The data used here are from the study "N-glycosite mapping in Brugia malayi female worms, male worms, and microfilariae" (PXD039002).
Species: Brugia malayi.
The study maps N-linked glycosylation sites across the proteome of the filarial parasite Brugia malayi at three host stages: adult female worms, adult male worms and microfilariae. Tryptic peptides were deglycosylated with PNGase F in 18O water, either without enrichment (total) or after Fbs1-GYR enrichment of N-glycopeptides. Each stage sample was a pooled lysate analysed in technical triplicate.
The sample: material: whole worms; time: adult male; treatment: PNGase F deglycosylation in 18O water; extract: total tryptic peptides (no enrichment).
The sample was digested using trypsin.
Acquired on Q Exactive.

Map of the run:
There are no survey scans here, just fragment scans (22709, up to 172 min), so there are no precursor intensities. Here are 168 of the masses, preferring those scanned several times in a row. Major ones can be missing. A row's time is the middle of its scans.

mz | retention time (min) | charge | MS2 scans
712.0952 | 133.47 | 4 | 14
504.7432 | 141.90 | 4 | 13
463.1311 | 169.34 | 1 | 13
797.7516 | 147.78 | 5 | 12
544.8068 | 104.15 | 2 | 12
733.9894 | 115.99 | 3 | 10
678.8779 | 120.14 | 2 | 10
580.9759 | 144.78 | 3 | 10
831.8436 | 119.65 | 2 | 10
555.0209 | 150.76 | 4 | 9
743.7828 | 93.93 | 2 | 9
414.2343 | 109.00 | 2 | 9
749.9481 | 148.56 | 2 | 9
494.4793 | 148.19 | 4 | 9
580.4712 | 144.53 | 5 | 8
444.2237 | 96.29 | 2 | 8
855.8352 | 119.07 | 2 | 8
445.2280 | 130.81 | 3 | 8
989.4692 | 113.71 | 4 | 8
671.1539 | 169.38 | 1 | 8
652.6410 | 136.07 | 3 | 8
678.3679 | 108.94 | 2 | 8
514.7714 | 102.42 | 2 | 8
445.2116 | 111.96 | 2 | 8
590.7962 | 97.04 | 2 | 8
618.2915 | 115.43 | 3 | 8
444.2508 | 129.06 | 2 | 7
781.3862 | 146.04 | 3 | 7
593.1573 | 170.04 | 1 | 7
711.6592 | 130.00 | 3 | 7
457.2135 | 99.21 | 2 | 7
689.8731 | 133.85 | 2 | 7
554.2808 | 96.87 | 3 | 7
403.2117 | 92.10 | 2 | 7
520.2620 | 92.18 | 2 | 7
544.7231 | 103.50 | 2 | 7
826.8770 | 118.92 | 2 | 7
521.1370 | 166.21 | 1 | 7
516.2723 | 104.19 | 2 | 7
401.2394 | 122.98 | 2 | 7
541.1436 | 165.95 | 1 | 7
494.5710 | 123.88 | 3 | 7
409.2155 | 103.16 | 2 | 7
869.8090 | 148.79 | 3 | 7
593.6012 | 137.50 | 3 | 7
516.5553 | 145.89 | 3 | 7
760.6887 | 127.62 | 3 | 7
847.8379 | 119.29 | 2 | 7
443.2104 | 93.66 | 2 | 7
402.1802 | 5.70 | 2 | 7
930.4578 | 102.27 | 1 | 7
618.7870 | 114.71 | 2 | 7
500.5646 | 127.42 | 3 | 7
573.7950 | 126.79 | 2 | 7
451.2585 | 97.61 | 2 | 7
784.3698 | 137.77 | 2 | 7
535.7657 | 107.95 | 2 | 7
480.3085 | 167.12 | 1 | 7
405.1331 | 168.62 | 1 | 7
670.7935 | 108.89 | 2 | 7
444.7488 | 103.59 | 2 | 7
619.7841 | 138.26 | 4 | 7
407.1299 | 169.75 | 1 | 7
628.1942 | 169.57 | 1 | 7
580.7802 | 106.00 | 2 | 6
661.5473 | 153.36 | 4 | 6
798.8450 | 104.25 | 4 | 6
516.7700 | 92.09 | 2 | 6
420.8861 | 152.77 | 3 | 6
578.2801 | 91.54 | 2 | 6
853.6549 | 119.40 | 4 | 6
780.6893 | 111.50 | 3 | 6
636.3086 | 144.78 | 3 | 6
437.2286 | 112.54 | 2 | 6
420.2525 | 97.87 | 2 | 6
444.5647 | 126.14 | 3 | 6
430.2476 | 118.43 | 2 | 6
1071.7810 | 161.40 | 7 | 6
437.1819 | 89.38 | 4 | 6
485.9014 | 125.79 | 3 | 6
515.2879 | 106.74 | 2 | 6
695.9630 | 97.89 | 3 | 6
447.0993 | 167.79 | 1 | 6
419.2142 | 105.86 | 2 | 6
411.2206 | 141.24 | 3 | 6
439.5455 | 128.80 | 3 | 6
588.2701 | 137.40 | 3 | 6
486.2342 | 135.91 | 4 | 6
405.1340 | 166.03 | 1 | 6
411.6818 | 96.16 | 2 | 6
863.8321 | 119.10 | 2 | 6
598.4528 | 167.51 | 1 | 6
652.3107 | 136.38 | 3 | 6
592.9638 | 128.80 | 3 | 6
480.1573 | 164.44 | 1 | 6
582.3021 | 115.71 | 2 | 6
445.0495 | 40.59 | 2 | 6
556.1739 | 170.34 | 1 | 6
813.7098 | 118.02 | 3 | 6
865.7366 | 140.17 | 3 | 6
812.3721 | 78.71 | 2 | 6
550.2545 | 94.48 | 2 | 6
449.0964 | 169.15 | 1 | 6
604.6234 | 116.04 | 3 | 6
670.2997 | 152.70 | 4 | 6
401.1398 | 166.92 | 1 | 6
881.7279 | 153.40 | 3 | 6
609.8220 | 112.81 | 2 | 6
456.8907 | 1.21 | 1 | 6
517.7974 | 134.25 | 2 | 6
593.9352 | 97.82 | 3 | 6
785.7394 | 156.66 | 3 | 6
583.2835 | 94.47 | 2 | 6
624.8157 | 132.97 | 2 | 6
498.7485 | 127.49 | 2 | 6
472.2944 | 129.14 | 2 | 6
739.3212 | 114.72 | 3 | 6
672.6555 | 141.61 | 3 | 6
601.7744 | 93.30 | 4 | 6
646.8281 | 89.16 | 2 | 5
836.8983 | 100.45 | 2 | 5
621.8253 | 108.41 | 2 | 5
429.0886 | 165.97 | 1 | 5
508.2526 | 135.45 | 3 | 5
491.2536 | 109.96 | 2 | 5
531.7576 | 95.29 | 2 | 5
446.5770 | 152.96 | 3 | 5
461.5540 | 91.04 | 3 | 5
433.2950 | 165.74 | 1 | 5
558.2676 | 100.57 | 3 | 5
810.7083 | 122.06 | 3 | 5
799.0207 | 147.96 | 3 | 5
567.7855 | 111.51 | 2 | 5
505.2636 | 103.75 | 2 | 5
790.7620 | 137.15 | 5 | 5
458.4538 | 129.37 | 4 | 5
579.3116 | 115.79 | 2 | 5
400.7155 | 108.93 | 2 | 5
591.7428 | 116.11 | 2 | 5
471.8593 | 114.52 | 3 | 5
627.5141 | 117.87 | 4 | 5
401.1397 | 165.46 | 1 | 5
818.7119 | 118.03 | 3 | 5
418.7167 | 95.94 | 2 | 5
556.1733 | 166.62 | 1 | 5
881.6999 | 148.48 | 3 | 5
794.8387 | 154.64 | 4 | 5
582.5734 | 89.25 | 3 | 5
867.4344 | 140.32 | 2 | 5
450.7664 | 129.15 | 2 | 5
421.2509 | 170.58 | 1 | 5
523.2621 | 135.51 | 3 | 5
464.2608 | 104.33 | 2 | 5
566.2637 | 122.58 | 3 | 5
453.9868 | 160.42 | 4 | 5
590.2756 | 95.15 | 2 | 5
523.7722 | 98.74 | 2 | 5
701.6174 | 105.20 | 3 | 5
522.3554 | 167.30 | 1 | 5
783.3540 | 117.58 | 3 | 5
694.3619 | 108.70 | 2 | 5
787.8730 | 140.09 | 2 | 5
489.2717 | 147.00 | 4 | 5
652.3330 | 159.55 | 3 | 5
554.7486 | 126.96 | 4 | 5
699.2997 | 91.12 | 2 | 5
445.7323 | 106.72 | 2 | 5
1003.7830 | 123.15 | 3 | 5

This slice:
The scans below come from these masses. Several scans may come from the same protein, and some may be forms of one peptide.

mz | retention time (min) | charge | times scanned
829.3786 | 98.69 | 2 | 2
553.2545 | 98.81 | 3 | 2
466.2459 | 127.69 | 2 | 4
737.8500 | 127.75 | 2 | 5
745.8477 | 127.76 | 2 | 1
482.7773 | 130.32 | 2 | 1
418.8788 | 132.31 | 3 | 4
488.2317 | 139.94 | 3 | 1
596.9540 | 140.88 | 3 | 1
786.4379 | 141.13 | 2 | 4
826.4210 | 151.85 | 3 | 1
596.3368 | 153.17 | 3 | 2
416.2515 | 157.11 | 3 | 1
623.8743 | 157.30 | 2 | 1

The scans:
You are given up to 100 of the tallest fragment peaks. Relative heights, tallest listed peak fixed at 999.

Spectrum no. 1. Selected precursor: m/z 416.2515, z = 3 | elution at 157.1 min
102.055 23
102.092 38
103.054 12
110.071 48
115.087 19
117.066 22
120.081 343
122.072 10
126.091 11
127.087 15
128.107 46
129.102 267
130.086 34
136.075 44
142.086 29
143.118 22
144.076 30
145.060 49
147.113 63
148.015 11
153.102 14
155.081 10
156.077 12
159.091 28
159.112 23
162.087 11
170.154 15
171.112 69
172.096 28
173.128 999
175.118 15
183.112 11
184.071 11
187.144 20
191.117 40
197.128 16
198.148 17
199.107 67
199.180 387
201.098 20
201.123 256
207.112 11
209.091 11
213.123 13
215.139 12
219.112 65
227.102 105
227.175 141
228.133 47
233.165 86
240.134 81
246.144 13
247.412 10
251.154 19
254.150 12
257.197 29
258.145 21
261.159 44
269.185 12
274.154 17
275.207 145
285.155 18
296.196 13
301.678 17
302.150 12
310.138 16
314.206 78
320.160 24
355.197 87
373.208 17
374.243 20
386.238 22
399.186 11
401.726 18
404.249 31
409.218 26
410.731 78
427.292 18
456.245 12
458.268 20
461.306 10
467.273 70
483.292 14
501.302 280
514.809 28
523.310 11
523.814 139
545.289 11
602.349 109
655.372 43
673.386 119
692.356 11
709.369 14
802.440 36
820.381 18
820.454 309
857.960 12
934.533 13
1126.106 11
Peak identities: y1 = 147.113 | y2 = 275.207 | y3 = 404.249 | y4 = 501.302 | y4(2+) = 251.154 | y5 = 602.349 | y5(2+) = 301.678 | y6 = 673.386 | y7 = 820.454 | y7(2+) = 410.731 | y8(2+) = 467.273 | y9(2+) = 523.814 | b2 = 201.123 | b3 = 314.206 | b4 = 427.292 | y1-18 = 129.102 | y1-17 = 130.086 | y2-18 = 257.197 | y3-18 = 386.238 | y4-18 = 483.292 | y6-18 = 655.372 | y7-18 = 802.440 | y7-18(2+) = 401.726 | y8-18(2+) = 458.268 | y9-18(2+) = 514.809 | b2-18 = 183.112 | b3-18 = 296.196 | a2 = 173.128 | int TP-28 = 171.112 | int FA-28 = 191.117 | int TP = 199.107 | int LL-28 = 199.180 | int PE-18 = 209.091 | int FA = 219.112 | int PE = 227.102 | int LL = 227.175 | int IF-28 = 233.165 | int EK-18 = 240.134 | int EK = 258.145 | int IF = 261.159 | int FAT-18 = 302.150 | int FAT = 320.160 | int PEK = 355.197 | int LIF = 374.243 | int ATPE = 399.186 | int TPEK = 456.245 | imm E = 102.055 | imm F = 120.081
What it could be:
* SLLIFATPEKK: 0.99

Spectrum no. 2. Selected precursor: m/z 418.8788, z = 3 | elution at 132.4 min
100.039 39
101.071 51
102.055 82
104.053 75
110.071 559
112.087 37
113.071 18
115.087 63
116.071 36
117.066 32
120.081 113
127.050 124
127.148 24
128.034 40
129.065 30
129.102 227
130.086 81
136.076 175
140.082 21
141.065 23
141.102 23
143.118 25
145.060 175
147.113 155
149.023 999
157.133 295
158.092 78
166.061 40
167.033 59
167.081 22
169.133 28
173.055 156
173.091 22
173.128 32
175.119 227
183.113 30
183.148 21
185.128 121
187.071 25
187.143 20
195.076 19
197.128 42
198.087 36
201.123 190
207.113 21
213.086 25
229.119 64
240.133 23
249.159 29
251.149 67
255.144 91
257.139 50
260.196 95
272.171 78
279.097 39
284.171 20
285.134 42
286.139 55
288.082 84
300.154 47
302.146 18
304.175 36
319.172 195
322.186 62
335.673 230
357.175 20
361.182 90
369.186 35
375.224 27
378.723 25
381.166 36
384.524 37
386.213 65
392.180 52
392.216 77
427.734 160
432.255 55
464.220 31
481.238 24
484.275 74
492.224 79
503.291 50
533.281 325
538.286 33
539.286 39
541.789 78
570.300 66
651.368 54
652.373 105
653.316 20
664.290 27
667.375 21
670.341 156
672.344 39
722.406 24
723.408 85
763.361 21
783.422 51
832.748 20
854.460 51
Peak identities: y1 = 175.119 | y2 = 272.171 | y3 = 386.213 | y4 = 533.281 | y5 = 670.341 | y5(2+) = 335.673 | y6 = 783.422 | y6(2+) = 392.216 | y7 = 854.460 | y7(2+) = 427.734 | y8(2+) = 484.275 | y9(2+) = 541.789 | y10(2+) = 570.300 | b2 = 173.055 | b3 = 288.082 | y1-17 = 158.092 | y2-17 = 255.144 | y3-17 = 369.186 | y5-17 = 653.316 | a2 = 145.060 | int GDI = 286.139 | int DIA = 300.154 | int ALH = 322.186 | int GDIA = 357.175 | imm H = 110.071 | imm R-17 = 112.087 | imm F = 120.081
What it could be:
* N[+0.9840]GDIALHFNPR: 0.99

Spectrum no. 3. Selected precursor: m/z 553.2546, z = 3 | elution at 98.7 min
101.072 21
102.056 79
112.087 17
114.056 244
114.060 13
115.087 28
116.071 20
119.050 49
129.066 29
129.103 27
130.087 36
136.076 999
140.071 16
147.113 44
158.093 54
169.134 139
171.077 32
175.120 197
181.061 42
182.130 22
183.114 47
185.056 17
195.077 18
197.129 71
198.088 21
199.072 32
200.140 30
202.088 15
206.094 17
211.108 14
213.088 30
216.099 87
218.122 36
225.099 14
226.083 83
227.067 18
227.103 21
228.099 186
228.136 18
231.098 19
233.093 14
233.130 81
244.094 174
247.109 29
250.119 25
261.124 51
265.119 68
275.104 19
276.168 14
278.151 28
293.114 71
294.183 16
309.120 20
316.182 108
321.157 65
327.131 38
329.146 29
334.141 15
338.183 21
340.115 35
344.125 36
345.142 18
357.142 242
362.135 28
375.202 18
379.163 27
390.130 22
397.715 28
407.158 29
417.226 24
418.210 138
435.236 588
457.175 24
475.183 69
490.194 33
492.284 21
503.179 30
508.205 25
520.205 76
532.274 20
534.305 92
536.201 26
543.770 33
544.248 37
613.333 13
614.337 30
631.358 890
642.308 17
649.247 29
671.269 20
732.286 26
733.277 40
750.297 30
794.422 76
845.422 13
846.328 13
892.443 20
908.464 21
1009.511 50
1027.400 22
Peak identities: y1 = 175.120 | y2 = 338.183 | y3 = 435.236 | y3(2+) = 218.122 | y4 = 534.305 | y5 = 631.358 | y5(2+) = 316.182 | y6 = 794.422 | y6(2+) = 397.715 | y7 = 908.464 | y8 = 1009.511 | b1 = 114.056 | b2 = 228.099 | b3 = 357.142 | b4 = 520.205 | b5 = 649.247 | b6 = 750.297 | b8 = 1027.400 | y1-17 = 158.093 | y2-17 = 321.157 | y3-18 = 417.226 | y3-17 = 418.210 | y5-17 = 614.337 | y10-18(2+) = 642.308 | b3-17 = 340.115 | b4-17 = 503.179 | b6-18 = 732.286 | b6-17 = 733.277 | b7-18 = 846.328 | a3 = 329.146 | int PV-28 = 169.134 | int PV = 197.129 | int TN-18 = 198.088 | int ET-18 = 213.088 | int TN = 216.099 | int NE-18 = 226.083 | int ET = 231.098 | int YP-28 = 233.130 | int NE = 244.094 | int YP = 261.124 | int EY-28 = 265.119 | int EY-18 = 275.104 | int EY = 293.114 | int PVP = 294.183 | int ETN-18 = 327.131 | int ETN = 345.142 | int TNY = 379.163 | int NEY = 407.158 | int YETN = 508.205 | int NEYE = 536.201 | imm E = 102.056 | imm R-17 = 112.087 | imm Y = 136.076
What it could be:
* [+42.0106]-ANEYETNYPVPYR: 0.99

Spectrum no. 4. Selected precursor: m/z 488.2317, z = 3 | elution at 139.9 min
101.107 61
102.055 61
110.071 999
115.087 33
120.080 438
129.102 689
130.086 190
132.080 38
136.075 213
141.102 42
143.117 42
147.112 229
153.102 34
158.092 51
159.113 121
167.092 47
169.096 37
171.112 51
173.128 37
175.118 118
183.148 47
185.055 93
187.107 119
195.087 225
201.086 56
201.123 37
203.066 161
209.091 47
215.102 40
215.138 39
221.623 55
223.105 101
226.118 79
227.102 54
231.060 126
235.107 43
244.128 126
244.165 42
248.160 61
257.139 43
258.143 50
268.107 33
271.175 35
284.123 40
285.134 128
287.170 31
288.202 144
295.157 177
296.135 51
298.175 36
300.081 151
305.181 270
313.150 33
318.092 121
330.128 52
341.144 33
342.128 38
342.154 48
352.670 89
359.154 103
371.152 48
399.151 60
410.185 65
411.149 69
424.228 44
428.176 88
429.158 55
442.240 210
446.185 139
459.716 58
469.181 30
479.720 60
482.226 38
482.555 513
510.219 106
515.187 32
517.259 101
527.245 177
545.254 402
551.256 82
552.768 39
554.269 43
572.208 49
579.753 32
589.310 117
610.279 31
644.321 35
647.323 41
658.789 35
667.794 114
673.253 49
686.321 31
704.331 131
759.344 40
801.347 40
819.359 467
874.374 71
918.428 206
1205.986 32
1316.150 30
Peak identities: y1 = 147.112 | y2 = 248.160 | y3 = 305.181 | y4 = 442.240 | y4(2+) = 221.623 | y5 = 589.310 | y5(2+) = 295.157 | y6 = 704.331 | y6(2+) = 352.670 | y7 = 819.359 | y7(2+) = 410.185 | y8 = 918.428 | y8(2+) = 459.716 | y10(2+) = 552.768 | y11(2+) = 610.279 | y12(2+) = 667.794 | b2 = 244.128 | b3 = 359.154 | b4 = 446.185 | b5 = 545.254 | b6 = 644.321 | b7 = 759.344 | b8 = 874.374 | b10(2+) = 579.753 | b12(2+) = 658.789 | y1-18 = 129.102 | y1-17 = 130.086 | y3-18 = 287.170 | y4-18 = 424.228 | y6-18 = 686.321 | y7-18 = 801.347 | b2-18 = 226.118 | b2-17 = 227.102 | b3-18 = 341.144 | b3-17 = 342.128 | b4-18 = 428.176 | b4-17 = 429.158 | b5-18 = 527.245 | a1 = 101.107 | a5 = 517.259 | prec-18(3+) = 482.226 | prec-17(3+) = 482.555 | int SV-28 = 159.113 | int HG-28 = 167.092 | int SV-18 = 169.096 | int DS-18 = 185.055 | int SV = 187.107 | int HG = 195.087 | int DS = 203.066 | int VD = 215.102 | int DD = 231.060 | int FH-28 = 257.139 | int FH = 285.134 | int HGT = 296.135 | int DDS-18 = 300.081 | int DDS = 318.092 | int VDD = 330.128 | int FHG = 342.154 | int DDFH = 515.187 | imm H = 110.071 | imm F = 120.080
What it could be:
* KDDSVVDDFHGTK: 0.99

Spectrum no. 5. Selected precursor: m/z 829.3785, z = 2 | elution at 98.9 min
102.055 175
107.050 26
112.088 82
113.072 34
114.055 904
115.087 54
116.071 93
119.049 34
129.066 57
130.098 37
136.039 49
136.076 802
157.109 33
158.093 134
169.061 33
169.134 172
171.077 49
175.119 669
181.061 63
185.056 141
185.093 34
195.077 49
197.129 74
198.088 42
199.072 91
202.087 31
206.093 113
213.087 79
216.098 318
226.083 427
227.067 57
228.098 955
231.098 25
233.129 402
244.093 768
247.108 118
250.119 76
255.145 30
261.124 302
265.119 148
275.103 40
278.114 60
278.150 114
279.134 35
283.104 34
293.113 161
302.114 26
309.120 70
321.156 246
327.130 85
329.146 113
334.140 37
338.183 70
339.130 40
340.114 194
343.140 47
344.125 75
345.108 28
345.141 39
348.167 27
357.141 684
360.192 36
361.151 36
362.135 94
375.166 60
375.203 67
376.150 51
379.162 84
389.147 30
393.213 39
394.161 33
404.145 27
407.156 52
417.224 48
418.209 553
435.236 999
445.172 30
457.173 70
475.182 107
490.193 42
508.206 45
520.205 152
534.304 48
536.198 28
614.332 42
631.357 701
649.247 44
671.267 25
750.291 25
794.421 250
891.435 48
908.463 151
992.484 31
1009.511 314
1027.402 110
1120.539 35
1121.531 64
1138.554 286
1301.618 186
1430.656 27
Same neutral mass as scan 3, in a different charge state and at about the same time. Shared peaks include that scan's y1, y2, y3, y4, y5, y6, y7 and y8.
Peak identities: y1 = 175.119 | y2 = 338.183 | y3 = 435.236 | y4 = 534.304 | y5 = 631.357 | y6 = 794.421 | y7 = 908.463 | y8 = 1009.511 | y9 = 1138.554 | y10 = 1301.618 | y11 = 1430.656 | b1 = 114.055 | b2 = 228.098 | b3 = 357.141 | b4 = 520.205 | b5 = 649.247 | b6 = 750.291 | b8 = 1027.402 | y1-18 = 157.109 | y1-17 = 158.093 | y2-17 = 321.156 | y3-18 = 417.224 | y3-17 = 418.209 | y5-17 = 614.332 | y7-17 = 891.435 | y8-17 = 992.484 | y9-18 = 1120.539 | y9-17 = 1121.531 | b3-18 = 339.130 | b3-17 = 340.114 | a3 = 329.146 | int PV-28 = 169.134 | int PV = 197.129 | int TN-18 = 198.088 | int ET-18 = 213.087 | int TN = 216.098 | int NE-18 = 226.083 | int ET = 231.098 | int YP-28 = 233.129 | int NE = 244.093 | int NY-28 = 250.119 | int YP = 261.124 | int EY-28 = 265.119 | int EY-18 = 275.103 | int NY = 278.114 | int EY = 293.113 | int ETN-18 = 327.130 | int ETN = 345.141 | int YPV = 360.192 | int TNY-18 = 361.151 | int NYP = 375.166 | int YET-18 = 376.150 | int TNY = 379.162 | int NEY-18 = 389.147 | int YET = 394.161 | int NEY = 407.156 | int YETN = 508.206 | int NEYE = 536.198 | imm E = 102.055 | imm R-17 = 112.088 | imm Y = 136.076
What it could be:
* [+42.0106]-ANEYETNYPVPYR: 0.99

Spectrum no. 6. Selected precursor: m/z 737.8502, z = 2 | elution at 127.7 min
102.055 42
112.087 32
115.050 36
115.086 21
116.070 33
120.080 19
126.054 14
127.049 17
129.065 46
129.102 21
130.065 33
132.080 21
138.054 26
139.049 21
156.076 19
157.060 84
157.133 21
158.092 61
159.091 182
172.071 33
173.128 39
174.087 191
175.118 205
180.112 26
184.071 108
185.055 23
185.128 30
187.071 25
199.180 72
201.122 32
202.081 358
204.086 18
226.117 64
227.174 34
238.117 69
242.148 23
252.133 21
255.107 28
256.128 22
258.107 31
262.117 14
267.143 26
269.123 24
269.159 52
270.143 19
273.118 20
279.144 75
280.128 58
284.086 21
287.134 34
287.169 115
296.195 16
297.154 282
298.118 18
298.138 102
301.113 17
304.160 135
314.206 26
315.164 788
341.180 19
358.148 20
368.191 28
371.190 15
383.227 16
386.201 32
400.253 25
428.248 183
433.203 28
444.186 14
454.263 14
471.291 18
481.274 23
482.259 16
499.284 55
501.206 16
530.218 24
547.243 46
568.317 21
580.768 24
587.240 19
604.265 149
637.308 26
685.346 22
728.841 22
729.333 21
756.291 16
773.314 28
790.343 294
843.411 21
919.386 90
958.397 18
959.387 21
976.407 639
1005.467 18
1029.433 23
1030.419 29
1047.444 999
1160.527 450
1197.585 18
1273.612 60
Peak identities: y1 = 175.118 | y2 = 304.160 | y3 = 433.203 | y4 = 547.243 | y5 = 604.265 | y6 = 790.343 | y7 = 919.386 | y8 = 976.407 | y9 = 1047.444 | y10 = 1160.527 | y10(2+) = 580.768 | y11 = 1273.612 | y11(2+) = 637.308 | b2 = 202.081 | b3 = 315.164 | b4 = 428.248 | b5 = 499.284 | b7 = 685.346 | y1-17 = 158.092 | y2-17 = 287.134 | y4-17 = 530.218 | y5-17 = 587.240 | y6-17 = 773.314 | y8-18 = 958.397 | y8-17 = 959.387 | y9-18 = 1029.433 | y9-17 = 1030.419 | b2-18 = 184.071 | b2-17 = 185.055 | b3-18 = 297.154 | b3-17 = 298.138 | b5-18 = 481.274 | b5-17 = 482.259 | a2 = 174.087 | a3 = 287.169 | a4 = 400.253 | a5 = 471.291 | prec-18(2+) = 728.841 | prec-17(2+) = 729.333 | int AG = 129.065 | int IA-28 = 157.133 | int GN = 172.071 | int SL-28 = 173.128 | int IA = 185.128 | int GE = 187.071 | int LI-28 = 199.180 | int SL = 201.122 | int LI = 227.174 | int IAG = 242.148 | int AGE = 258.107 | int SLI-18 = 296.195 | int GNE = 301.113 | int SLI = 314.206 | int WGN = 358.148 | int IAGE = 371.190 | int AGEW = 444.186 | imm E = 102.055 | imm R-17 = 112.087 | imm W = 159.091
What it could be:
* NSLIAGEWGNEER: 0.99

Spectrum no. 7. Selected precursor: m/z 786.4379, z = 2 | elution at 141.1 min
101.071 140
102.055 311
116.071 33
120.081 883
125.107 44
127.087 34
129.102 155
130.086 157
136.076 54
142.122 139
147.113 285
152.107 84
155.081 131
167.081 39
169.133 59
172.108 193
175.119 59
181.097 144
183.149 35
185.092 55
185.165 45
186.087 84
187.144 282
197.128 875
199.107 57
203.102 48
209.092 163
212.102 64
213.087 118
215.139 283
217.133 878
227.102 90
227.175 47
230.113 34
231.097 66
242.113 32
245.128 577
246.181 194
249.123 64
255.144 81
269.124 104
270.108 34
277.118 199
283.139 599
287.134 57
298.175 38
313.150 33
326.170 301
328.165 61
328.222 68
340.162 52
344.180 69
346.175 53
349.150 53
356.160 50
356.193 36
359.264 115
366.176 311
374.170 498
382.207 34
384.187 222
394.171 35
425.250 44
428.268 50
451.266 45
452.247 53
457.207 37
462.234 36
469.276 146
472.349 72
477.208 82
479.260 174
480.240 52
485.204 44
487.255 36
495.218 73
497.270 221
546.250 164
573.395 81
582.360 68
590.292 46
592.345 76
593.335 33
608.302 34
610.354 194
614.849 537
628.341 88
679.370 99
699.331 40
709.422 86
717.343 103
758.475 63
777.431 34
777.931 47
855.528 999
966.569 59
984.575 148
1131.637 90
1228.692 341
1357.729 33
Peak identities: y1 = 147.113 | y2 = 246.181 | y3 = 359.264 | y4 = 472.349 | y5 = 573.395 | y7 = 758.475 | y8 = 855.528 | y8(2+) = 428.268 | y9 = 984.575 | y10 = 1131.637 | y11 = 1228.692 | y11(2+) = 614.849 | y12 = 1357.729 | y12(2+) = 679.370 | b2 = 215.139 | b3 = 344.180 | b6 = 717.343 | y1-18 = 129.102 | y1-17 = 130.086 | y9-18 = 966.569 | b2-18 = 197.128 | b3-18 = 326.170 | b6-18 = 699.331 | a2 = 187.144 | prec-18(2+) = 777.431 | int PG-28 = 127.087 | int PG = 155.081 | int GQ = 186.087 | int EP-28 = 199.107 | int TE-28 = 203.102 | int EP-18 = 209.092 | int QT-18 = 212.102 | int TE-18 = 213.087 | int PF-28 = 217.133 | int EP = 227.102 | int LL = 227.175 | int QT = 230.113 | int TE = 231.097 | int PF = 245.128 | int FE-28 = 249.123 | int GQT-18 = 269.124 | int FE = 277.118 | int PGQ = 283.139 | int GQT = 287.134 | int TLL = 328.222 | int EPF-18 = 356.160 | int EPF = 374.170 | int PGQT = 384.187 | int PGQTL = 497.270 | int PGQTLL = 610.354 | imm Q = 101.071 | imm E = 102.055 | imm F = 120.081 | prec-18(2+) 13C = 777.931
What it could be:
* LTEPFEPGQTLLVK: 0.99

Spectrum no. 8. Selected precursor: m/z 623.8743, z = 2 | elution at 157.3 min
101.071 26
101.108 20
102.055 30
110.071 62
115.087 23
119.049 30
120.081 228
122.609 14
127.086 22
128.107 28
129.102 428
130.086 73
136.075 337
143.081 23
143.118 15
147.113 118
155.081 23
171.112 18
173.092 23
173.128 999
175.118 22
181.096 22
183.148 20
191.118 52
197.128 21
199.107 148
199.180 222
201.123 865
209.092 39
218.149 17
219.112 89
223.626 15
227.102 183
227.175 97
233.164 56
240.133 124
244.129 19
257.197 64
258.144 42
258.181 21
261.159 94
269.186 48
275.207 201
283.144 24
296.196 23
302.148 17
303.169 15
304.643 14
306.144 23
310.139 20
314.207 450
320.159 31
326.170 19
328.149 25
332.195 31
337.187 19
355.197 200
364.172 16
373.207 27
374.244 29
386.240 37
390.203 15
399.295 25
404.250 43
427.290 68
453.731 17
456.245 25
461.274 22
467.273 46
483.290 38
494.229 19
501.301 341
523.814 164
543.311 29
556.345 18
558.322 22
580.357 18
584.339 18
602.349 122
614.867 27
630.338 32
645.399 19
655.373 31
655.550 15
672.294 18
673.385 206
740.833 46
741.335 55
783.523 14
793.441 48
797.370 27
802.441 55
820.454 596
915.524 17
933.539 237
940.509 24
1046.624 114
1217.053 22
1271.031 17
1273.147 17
The same neutral mass as scan 1, at another charge and at about the same time. Shared peaks include scan 1's y2, y3, y4, y5, y6, y7, y8(2+) and y9(2+).
Peak identities: y1 = 147.113 | y2 = 275.207 | y3 = 404.250 | y4 = 501.301 | y5 = 602.349 | y6 = 673.385 | y7 = 820.454 | y8 = 933.539 | y8(2+) = 467.273 | y9 = 1046.624 | y9(2+) = 523.814 | y10(2+) = 580.357 | b2 = 201.123 | b3 = 314.207 | b4 = 427.290 | b6 = 645.399 | y1-18 = 129.102 | y1-17 = 130.086 | y2-18 = 257.197 | y2-17 = 258.181 | y3-18 = 386.240 | y4-18 = 483.290 | y5-18 = 584.339 | y6-18 = 655.373 | y7-18 = 802.441 | y8-18 = 915.524 | b3-18 = 296.196 | b5-18 = 556.345 | a2 = 173.128 | a4 = 399.295 | prec-18(2+) = 614.867 | int AT-18 = 155.081 | int TP-28 = 171.112 | int AT = 173.092 | int TP-18 = 181.096 | int FA-28 = 191.118 | int TP = 199.107 | int LL-28 = 199.180 | int PE-18 = 209.092 | int FA = 219.112 | int PE = 227.102 | int LL = 227.175 | int IF-28 = 233.164 | int EK-18 = 240.133 | int EK = 258.144 | int IF = 261.159 | int FAT-18 = 302.148 | int TPE-18 = 310.139 | int FAT = 320.159 | int TPE = 328.149 | int IFA = 332.195 | int PEK-18 = 337.187 | int PEK = 355.197 | int LIF = 374.244 | int TPEK = 456.245 | imm K = 101.108 | imm E = 102.055 | imm F = 120.081
What it could be:
* SLLIFATPEKK: 0.99

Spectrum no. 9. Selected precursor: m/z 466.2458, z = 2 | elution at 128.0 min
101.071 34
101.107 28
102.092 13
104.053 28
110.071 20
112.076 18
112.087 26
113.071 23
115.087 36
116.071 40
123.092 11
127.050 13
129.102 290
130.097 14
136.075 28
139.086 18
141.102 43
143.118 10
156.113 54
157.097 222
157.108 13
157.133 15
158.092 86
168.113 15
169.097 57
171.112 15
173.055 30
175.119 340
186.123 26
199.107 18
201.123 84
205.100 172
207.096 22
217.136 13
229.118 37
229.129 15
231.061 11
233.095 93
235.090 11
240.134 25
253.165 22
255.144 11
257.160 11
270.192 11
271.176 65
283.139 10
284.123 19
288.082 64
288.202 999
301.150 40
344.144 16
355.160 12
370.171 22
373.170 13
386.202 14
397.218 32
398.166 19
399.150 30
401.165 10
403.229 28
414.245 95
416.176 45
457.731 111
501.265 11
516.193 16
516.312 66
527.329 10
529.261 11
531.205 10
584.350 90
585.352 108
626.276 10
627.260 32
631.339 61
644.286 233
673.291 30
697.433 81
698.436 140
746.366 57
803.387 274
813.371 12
Peak identities: y1 = 175.119 | y2 = 288.202 | y3 = 403.229 | y4 = 516.312 | y5 = 631.339 | y6 = 746.366 | y7 = 803.387 | b2 = 186.123 | b3 = 301.150 | b4 = 416.176 | b5 = 529.261 | b6 = 644.286 | y1-18 = 157.108 | y1-17 = 158.092 | y2-18 = 270.192 | y2-17 = 271.176 | y3-17 = 386.202 | b2-18 = 168.113 | b2-17 = 169.097 | b3-18 = 283.139 | b3-17 = 284.123 | b4-18 = 398.166 | b4-17 = 399.150 | b6-18 = 626.276 | b6-17 = 627.260 | a1 = 101.107 | a5 = 501.265 | prec-17(2+) = 457.731 | int GD = 173.055 | int DI-28 = 201.123 | int DI = 229.118 | int DD = 231.061 | int GDD = 288.082 | int DDI = 344.144 | int GDDI = 401.165 | imm R-17 = 112.087
What it could be:
* KGDDIDIR: 0.99
Likely also present: TMIGLPAAR, 2+, precursor 465.27. Ions: b2 = 233.095 | y4 = 414.245 | y5 = 527.329 | y6 = 584.350 | y7 = 697.433

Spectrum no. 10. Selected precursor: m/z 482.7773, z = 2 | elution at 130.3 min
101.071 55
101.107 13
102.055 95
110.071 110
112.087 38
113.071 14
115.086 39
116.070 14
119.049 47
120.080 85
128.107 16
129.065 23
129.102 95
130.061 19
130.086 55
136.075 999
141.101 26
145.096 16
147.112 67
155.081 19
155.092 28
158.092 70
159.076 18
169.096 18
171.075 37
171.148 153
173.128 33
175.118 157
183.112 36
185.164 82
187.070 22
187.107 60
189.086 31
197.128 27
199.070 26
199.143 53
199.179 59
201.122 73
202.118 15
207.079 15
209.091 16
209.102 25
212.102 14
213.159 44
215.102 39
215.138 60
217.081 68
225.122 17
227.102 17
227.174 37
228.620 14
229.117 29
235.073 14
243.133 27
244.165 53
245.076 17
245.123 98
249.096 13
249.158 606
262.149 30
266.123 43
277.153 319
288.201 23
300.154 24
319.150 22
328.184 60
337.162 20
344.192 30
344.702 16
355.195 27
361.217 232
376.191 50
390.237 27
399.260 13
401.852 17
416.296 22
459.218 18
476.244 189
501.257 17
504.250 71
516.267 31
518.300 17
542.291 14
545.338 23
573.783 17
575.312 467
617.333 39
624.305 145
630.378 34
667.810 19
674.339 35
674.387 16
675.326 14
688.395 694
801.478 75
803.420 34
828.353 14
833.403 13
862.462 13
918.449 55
Peak identities: y1 = 175.118 | y2 = 262.149 | y3 = 361.217 | y4 = 476.244 | y5 = 575.312 | y6 = 688.395 | y6(2+) = 344.702 | y7 = 801.478 | b2 = 277.153 | b3 = 390.237 | y1-17 = 158.092 | y2-17 = 245.123 | y3-17 = 344.192 | y4-17 = 459.218 | a2 = 249.158 | int VS-18 = 169.096 | int IV-28 = 185.164 | int VS = 187.107 | int LI-28 = 199.179 | int IV = 213.159 | int VD = 215.102 | int LI = 227.174 | int IVD = 328.184 | imm R-17 = 112.087 | imm Y = 136.075
What it could be:
* YLIVDVSR: 0.99

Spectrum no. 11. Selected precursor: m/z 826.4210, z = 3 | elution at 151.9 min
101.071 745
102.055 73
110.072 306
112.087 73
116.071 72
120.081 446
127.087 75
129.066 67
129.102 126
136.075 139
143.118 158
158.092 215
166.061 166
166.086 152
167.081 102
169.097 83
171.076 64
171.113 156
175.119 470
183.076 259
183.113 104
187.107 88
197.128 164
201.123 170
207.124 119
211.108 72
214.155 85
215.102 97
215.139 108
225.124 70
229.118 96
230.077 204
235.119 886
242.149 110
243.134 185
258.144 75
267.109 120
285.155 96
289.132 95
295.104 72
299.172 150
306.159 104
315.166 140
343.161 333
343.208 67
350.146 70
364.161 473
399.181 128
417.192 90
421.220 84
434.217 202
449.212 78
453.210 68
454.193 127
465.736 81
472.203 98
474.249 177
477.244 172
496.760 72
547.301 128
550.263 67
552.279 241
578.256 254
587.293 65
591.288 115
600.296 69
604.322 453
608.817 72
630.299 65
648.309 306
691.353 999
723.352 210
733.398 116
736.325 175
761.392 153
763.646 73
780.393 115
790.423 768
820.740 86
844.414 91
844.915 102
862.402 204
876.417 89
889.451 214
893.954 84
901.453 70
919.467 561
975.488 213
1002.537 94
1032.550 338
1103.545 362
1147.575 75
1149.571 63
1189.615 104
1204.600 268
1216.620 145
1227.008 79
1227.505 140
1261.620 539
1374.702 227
Peak identities: y1 = 175.119 | y2 = 306.159 | y3 = 434.217 | y4 = 547.301 | y5 = 604.322 | y7 = 790.423 | y8 = 919.467 | y9 = 1032.550 | y10 = 1147.575 | y11 = 1204.600 | y12 = 1261.620 | y13 = 1374.702 | b2 = 215.102 | b4 = 449.212 | b5 = 578.256 | b8 = 862.402 | b9 = 975.488 | b10 = 1103.545 | b10(2+) = 552.279 | b11 = 1216.620 | b11(2+) = 608.817 | b14(2+) = 723.352 | b16(2+) = 844.414 | b17(2+) = 893.954 | y1-17 = 158.092 | y2-17 = 289.132 | y3-17 = 417.192 | y5-17 = 587.293 | y8-18 = 901.453 | a2 = 187.107 | a4 = 421.220 | a5 = 550.263 | prec-17(3+) = 820.740 | int GL-28 = 143.118 | int GL = 171.113 | int DL-28 = 201.123 | int PH-28 = 207.124 | int LQ-28 = 214.155 | int EI-28 = 215.139 | int EI-18 = 225.124 | int DL = 229.118 | int GGD = 230.077 | int PH = 235.119 | int LQ = 242.149 | int EI = 243.134 | int SGI = 258.144 | int HE = 267.109 | int ING = 285.155 | int GLQ = 299.172 | int IGGD = 343.161 | int DPH = 350.146 | int PHE = 364.161 | int PHEI = 477.244 | int PHEIN = 591.288 | int PHEING = 648.309 | imm Q = 101.071 | imm E = 102.055 | imm H = 110.072 | imm R-17 = 112.087 | b16(2+) 13C = 844.915
What it could be:
* VDPHEINGLQIGGDLEVSGIQMR: 0.99

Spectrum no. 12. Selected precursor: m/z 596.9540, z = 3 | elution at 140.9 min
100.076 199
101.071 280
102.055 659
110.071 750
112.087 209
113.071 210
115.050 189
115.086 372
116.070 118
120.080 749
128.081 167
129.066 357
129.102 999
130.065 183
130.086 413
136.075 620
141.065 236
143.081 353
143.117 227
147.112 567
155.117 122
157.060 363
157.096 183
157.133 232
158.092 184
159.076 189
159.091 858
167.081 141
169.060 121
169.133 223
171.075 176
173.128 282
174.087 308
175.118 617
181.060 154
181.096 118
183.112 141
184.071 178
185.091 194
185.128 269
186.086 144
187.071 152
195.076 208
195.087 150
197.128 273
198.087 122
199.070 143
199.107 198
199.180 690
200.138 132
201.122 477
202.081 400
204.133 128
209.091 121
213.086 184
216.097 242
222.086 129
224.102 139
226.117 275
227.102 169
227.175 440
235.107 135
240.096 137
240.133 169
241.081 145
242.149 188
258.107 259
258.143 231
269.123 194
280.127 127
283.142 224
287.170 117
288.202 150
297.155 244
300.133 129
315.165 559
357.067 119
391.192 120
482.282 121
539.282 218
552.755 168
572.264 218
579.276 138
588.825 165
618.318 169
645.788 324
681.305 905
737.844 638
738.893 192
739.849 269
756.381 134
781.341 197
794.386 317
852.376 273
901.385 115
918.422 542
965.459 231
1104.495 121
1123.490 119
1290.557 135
Against scan 6, the neutral mass is about 314.15 Da heavier. The peaks in common include that scan's b2 and b3. Shifted by that mass, divided by the ion's charge: that scan's y2 to 618.318 (y5 here), y5 to 918.422 (y8 here), y6 to 1104.495 (y9 here), y8 to 1290.557 (y11 here), y10(2+) to 737.844 (y13(2+) here).
Peak identities: y1 = 147.112 | y2 = 204.133 | y5 = 618.318 | y8 = 918.422 | y9 = 1104.495 | y9(2+) = 552.755 | y11 = 1290.557 | y11(2+) = 645.788 | y12(2+) = 681.305 | y13(2+) = 737.844 | y14(2+) = 794.386 | b2 = 202.081 | b3 = 315.165 | y1-18 = 129.102 | y1-17 = 130.086 | b2-18 = 184.071 | b3-18 = 297.155 | b6-17 = 539.282 | a2 = 174.087 | a3 = 287.170 | int AGE-18 = 240.096 | int IAG = 242.149 | int AGE = 258.107 | imm E = 102.055 | imm R-17 = 112.087 | imm W = 159.091
What it could be:
* NSLIAGEWGNEEREGK: 0.99
Likely also present: LLLANFESER, 2+, precursor 596.32. Ions: y1 = 175.118 | b2 = 227.175 | y3 = 391.192 | y6 = 781.341 | y7 = 852.376 | y8 = 965.459

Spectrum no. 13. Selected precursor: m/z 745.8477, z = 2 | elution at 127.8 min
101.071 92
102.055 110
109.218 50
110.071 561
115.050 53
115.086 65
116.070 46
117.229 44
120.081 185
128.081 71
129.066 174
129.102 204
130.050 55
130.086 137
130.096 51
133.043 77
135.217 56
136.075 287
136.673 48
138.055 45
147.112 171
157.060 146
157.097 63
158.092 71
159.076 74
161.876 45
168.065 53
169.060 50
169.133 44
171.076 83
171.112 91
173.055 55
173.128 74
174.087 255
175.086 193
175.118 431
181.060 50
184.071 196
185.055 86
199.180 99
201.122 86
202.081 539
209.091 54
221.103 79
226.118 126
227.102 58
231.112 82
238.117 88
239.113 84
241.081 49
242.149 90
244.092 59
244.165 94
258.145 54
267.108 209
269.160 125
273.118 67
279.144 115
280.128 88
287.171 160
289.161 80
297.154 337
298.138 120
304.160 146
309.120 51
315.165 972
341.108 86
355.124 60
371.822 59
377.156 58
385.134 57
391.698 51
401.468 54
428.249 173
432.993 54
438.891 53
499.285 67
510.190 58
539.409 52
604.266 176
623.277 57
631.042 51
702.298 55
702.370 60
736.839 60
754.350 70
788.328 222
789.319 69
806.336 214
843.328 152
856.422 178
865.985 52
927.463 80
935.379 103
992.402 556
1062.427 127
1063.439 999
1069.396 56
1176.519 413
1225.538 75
Against scan 6, the neutral mass is about 16.00 Da heavier. Shared peaks include that scan's b2, b3, b4, b5, y1, y2 and y5. Shifted by that mass: that scan's y6 to 806.336, y7 to 935.379, y8 to 992.402, y9 to 1063.439, y10 to 1176.519.
Peak identities: y1 = 175.118 | y2 = 304.160 | y5 = 604.266 | y6 = 806.336 | y7 = 935.379 | y8 = 992.402 | y9 = 1063.439 | y10 = 1176.519 | b2 = 202.081 | b3 = 315.165 | b4 = 428.249 | b5 = 499.285 | y1-17 = 158.092 | y6-18 = 788.328 | y6-17 = 789.319 | b2-18 = 184.071 | b2-17 = 185.055 | b3-18 = 297.154 | b3-17 = 298.138 | a2 = 174.087 | a3 = 287.171 | prec-18(2+) = 736.839 | int AG-28 = 101.071 | int AG = 129.066 | int SL-28 = 173.128 | int SL = 201.122 | int IAG = 242.149 | int NE = 244.092 | imm E = 102.055
What it could be:
* NSLIAGEW[+15.9949]GNEER: 0.90

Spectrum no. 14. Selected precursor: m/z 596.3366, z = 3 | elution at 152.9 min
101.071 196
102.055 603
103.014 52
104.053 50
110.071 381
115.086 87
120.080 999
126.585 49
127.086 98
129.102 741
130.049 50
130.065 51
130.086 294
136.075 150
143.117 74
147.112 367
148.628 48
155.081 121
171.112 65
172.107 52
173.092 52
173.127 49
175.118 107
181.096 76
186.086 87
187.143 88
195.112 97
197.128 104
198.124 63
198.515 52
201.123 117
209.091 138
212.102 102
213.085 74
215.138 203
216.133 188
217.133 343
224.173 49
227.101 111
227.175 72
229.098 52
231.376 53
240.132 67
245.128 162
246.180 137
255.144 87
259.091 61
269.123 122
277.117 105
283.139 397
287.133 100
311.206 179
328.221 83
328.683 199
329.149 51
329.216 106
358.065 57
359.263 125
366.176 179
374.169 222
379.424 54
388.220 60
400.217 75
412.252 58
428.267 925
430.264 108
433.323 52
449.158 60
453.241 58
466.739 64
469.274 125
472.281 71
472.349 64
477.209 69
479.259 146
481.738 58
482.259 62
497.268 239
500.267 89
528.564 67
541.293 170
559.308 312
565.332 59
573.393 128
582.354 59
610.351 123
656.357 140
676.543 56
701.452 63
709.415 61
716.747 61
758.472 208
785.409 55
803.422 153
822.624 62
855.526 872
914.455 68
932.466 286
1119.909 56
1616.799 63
Relative to scan 7, this peptide measures about 215.13 Da heavier. Shared peaks include that scan's y1, y2, y3, y4, y5, y7, y8 and y8(2+). Shifted by that mass: that scan's b2 to 430.264 (b4 here), b3 to 559.308 (b5 here), b6 to 932.466 (b8 here).
Peak identities: y1 = 147.112 | y2 = 246.180 | y3 = 359.263 | y4 = 472.349 | y5 = 573.393 | y6 = 701.452 | y7 = 758.472 | y8 = 855.526 | y8(2+) = 428.267 | b2 = 216.133 | b3 = 329.216 | b4 = 430.264 | b5 = 559.308 | b6 = 656.357 | b6(2+) = 328.683 | b7 = 803.422 | b8 = 932.466 | b8(2+) = 466.739 | y1-18 = 129.102 | y1-17 = 130.086 | b2-18 = 198.124 | b3-18 = 311.206 | b4-18 = 412.252 | b5-18 = 541.293 | b7-18 = 785.409 | b8-18 = 914.455 | int PG-28 = 127.086 | int PG = 155.081 | int GQ = 186.086 | int LT-28 = 187.143 | int LT-18 = 197.128 | int EP-18 = 209.091 | int LT = 215.138 | int PF-28 = 217.133 | int EP = 227.101 | int LL = 227.175 | int PF = 245.128 | int GQT-18 = 269.123 | int FE = 277.117 | int PGQ = 283.139 | int GQT = 287.133 | int TLL = 328.221 | int EPF = 374.169 | int GQTL = 400.217 | int PGQTL = 497.268 | int PGQTLL = 610.351 | imm Q = 101.071 | imm E = 102.055 | imm F = 120.080
What it could be:
* SKLTEPFEPGQTLLVK: 0.99

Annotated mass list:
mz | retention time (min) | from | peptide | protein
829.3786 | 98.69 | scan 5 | [+42.0106]-ANEYETNYPVPYR | Bma-lec-2
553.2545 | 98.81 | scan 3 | [+42.0106]-ANEYETNYPVPYR | Bma-lec-2
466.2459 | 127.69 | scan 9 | KGDDIDIR | Bma-lec-2
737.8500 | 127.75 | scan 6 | NSLIAGEWGNEER | Bma-lec-2
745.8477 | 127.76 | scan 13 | NSLIAGEW[+15.9949]GNEER | Bma-lec-2
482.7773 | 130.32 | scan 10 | YLIVDVSR | Prolyl endopeptidase (A0A0J9XPQ6)
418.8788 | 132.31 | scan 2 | N[+0.9840]GDIALHFNPR | Bma-lec-2
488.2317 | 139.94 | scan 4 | KDDSVVDDFHGTK | Prolyl endopeptidase (A0A0J9XPQ6)
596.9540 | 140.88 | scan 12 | NSLIAGEWGNEEREGK | Bma-lec-2
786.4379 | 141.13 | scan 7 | LTEPFEPGQTLLVK | Bma-lec-2
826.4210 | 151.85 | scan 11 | VDPHEINGLQIGGDLEVSGIQMR | Bma-lec-2
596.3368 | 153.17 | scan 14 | SKLTEPFEPGQTLLVK | Bma-lec-2
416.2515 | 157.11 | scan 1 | SLLIFATPEKK | Bma-lec-2
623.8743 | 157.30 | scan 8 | SLLIFATPEKK | Bma-lec-2

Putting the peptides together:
- Scans 1, 2, 3, 5, 6, 7, 8, 9, 11, 12, 13 and 14: 9 peptides of Galectin (Bma-lec-2, A0A0H5S1P8). These scans cover residues 2-30, 91-98, 166-176, 188-198, 207-222 and 258-280 of its 280 residues.
- Scans 4 and 10: 2 peptides of Prolyl endopeptidase (Bm9037, A0A0J9XPQ6). These scans cover residues 81-93 and 315-322 of its 786 residues.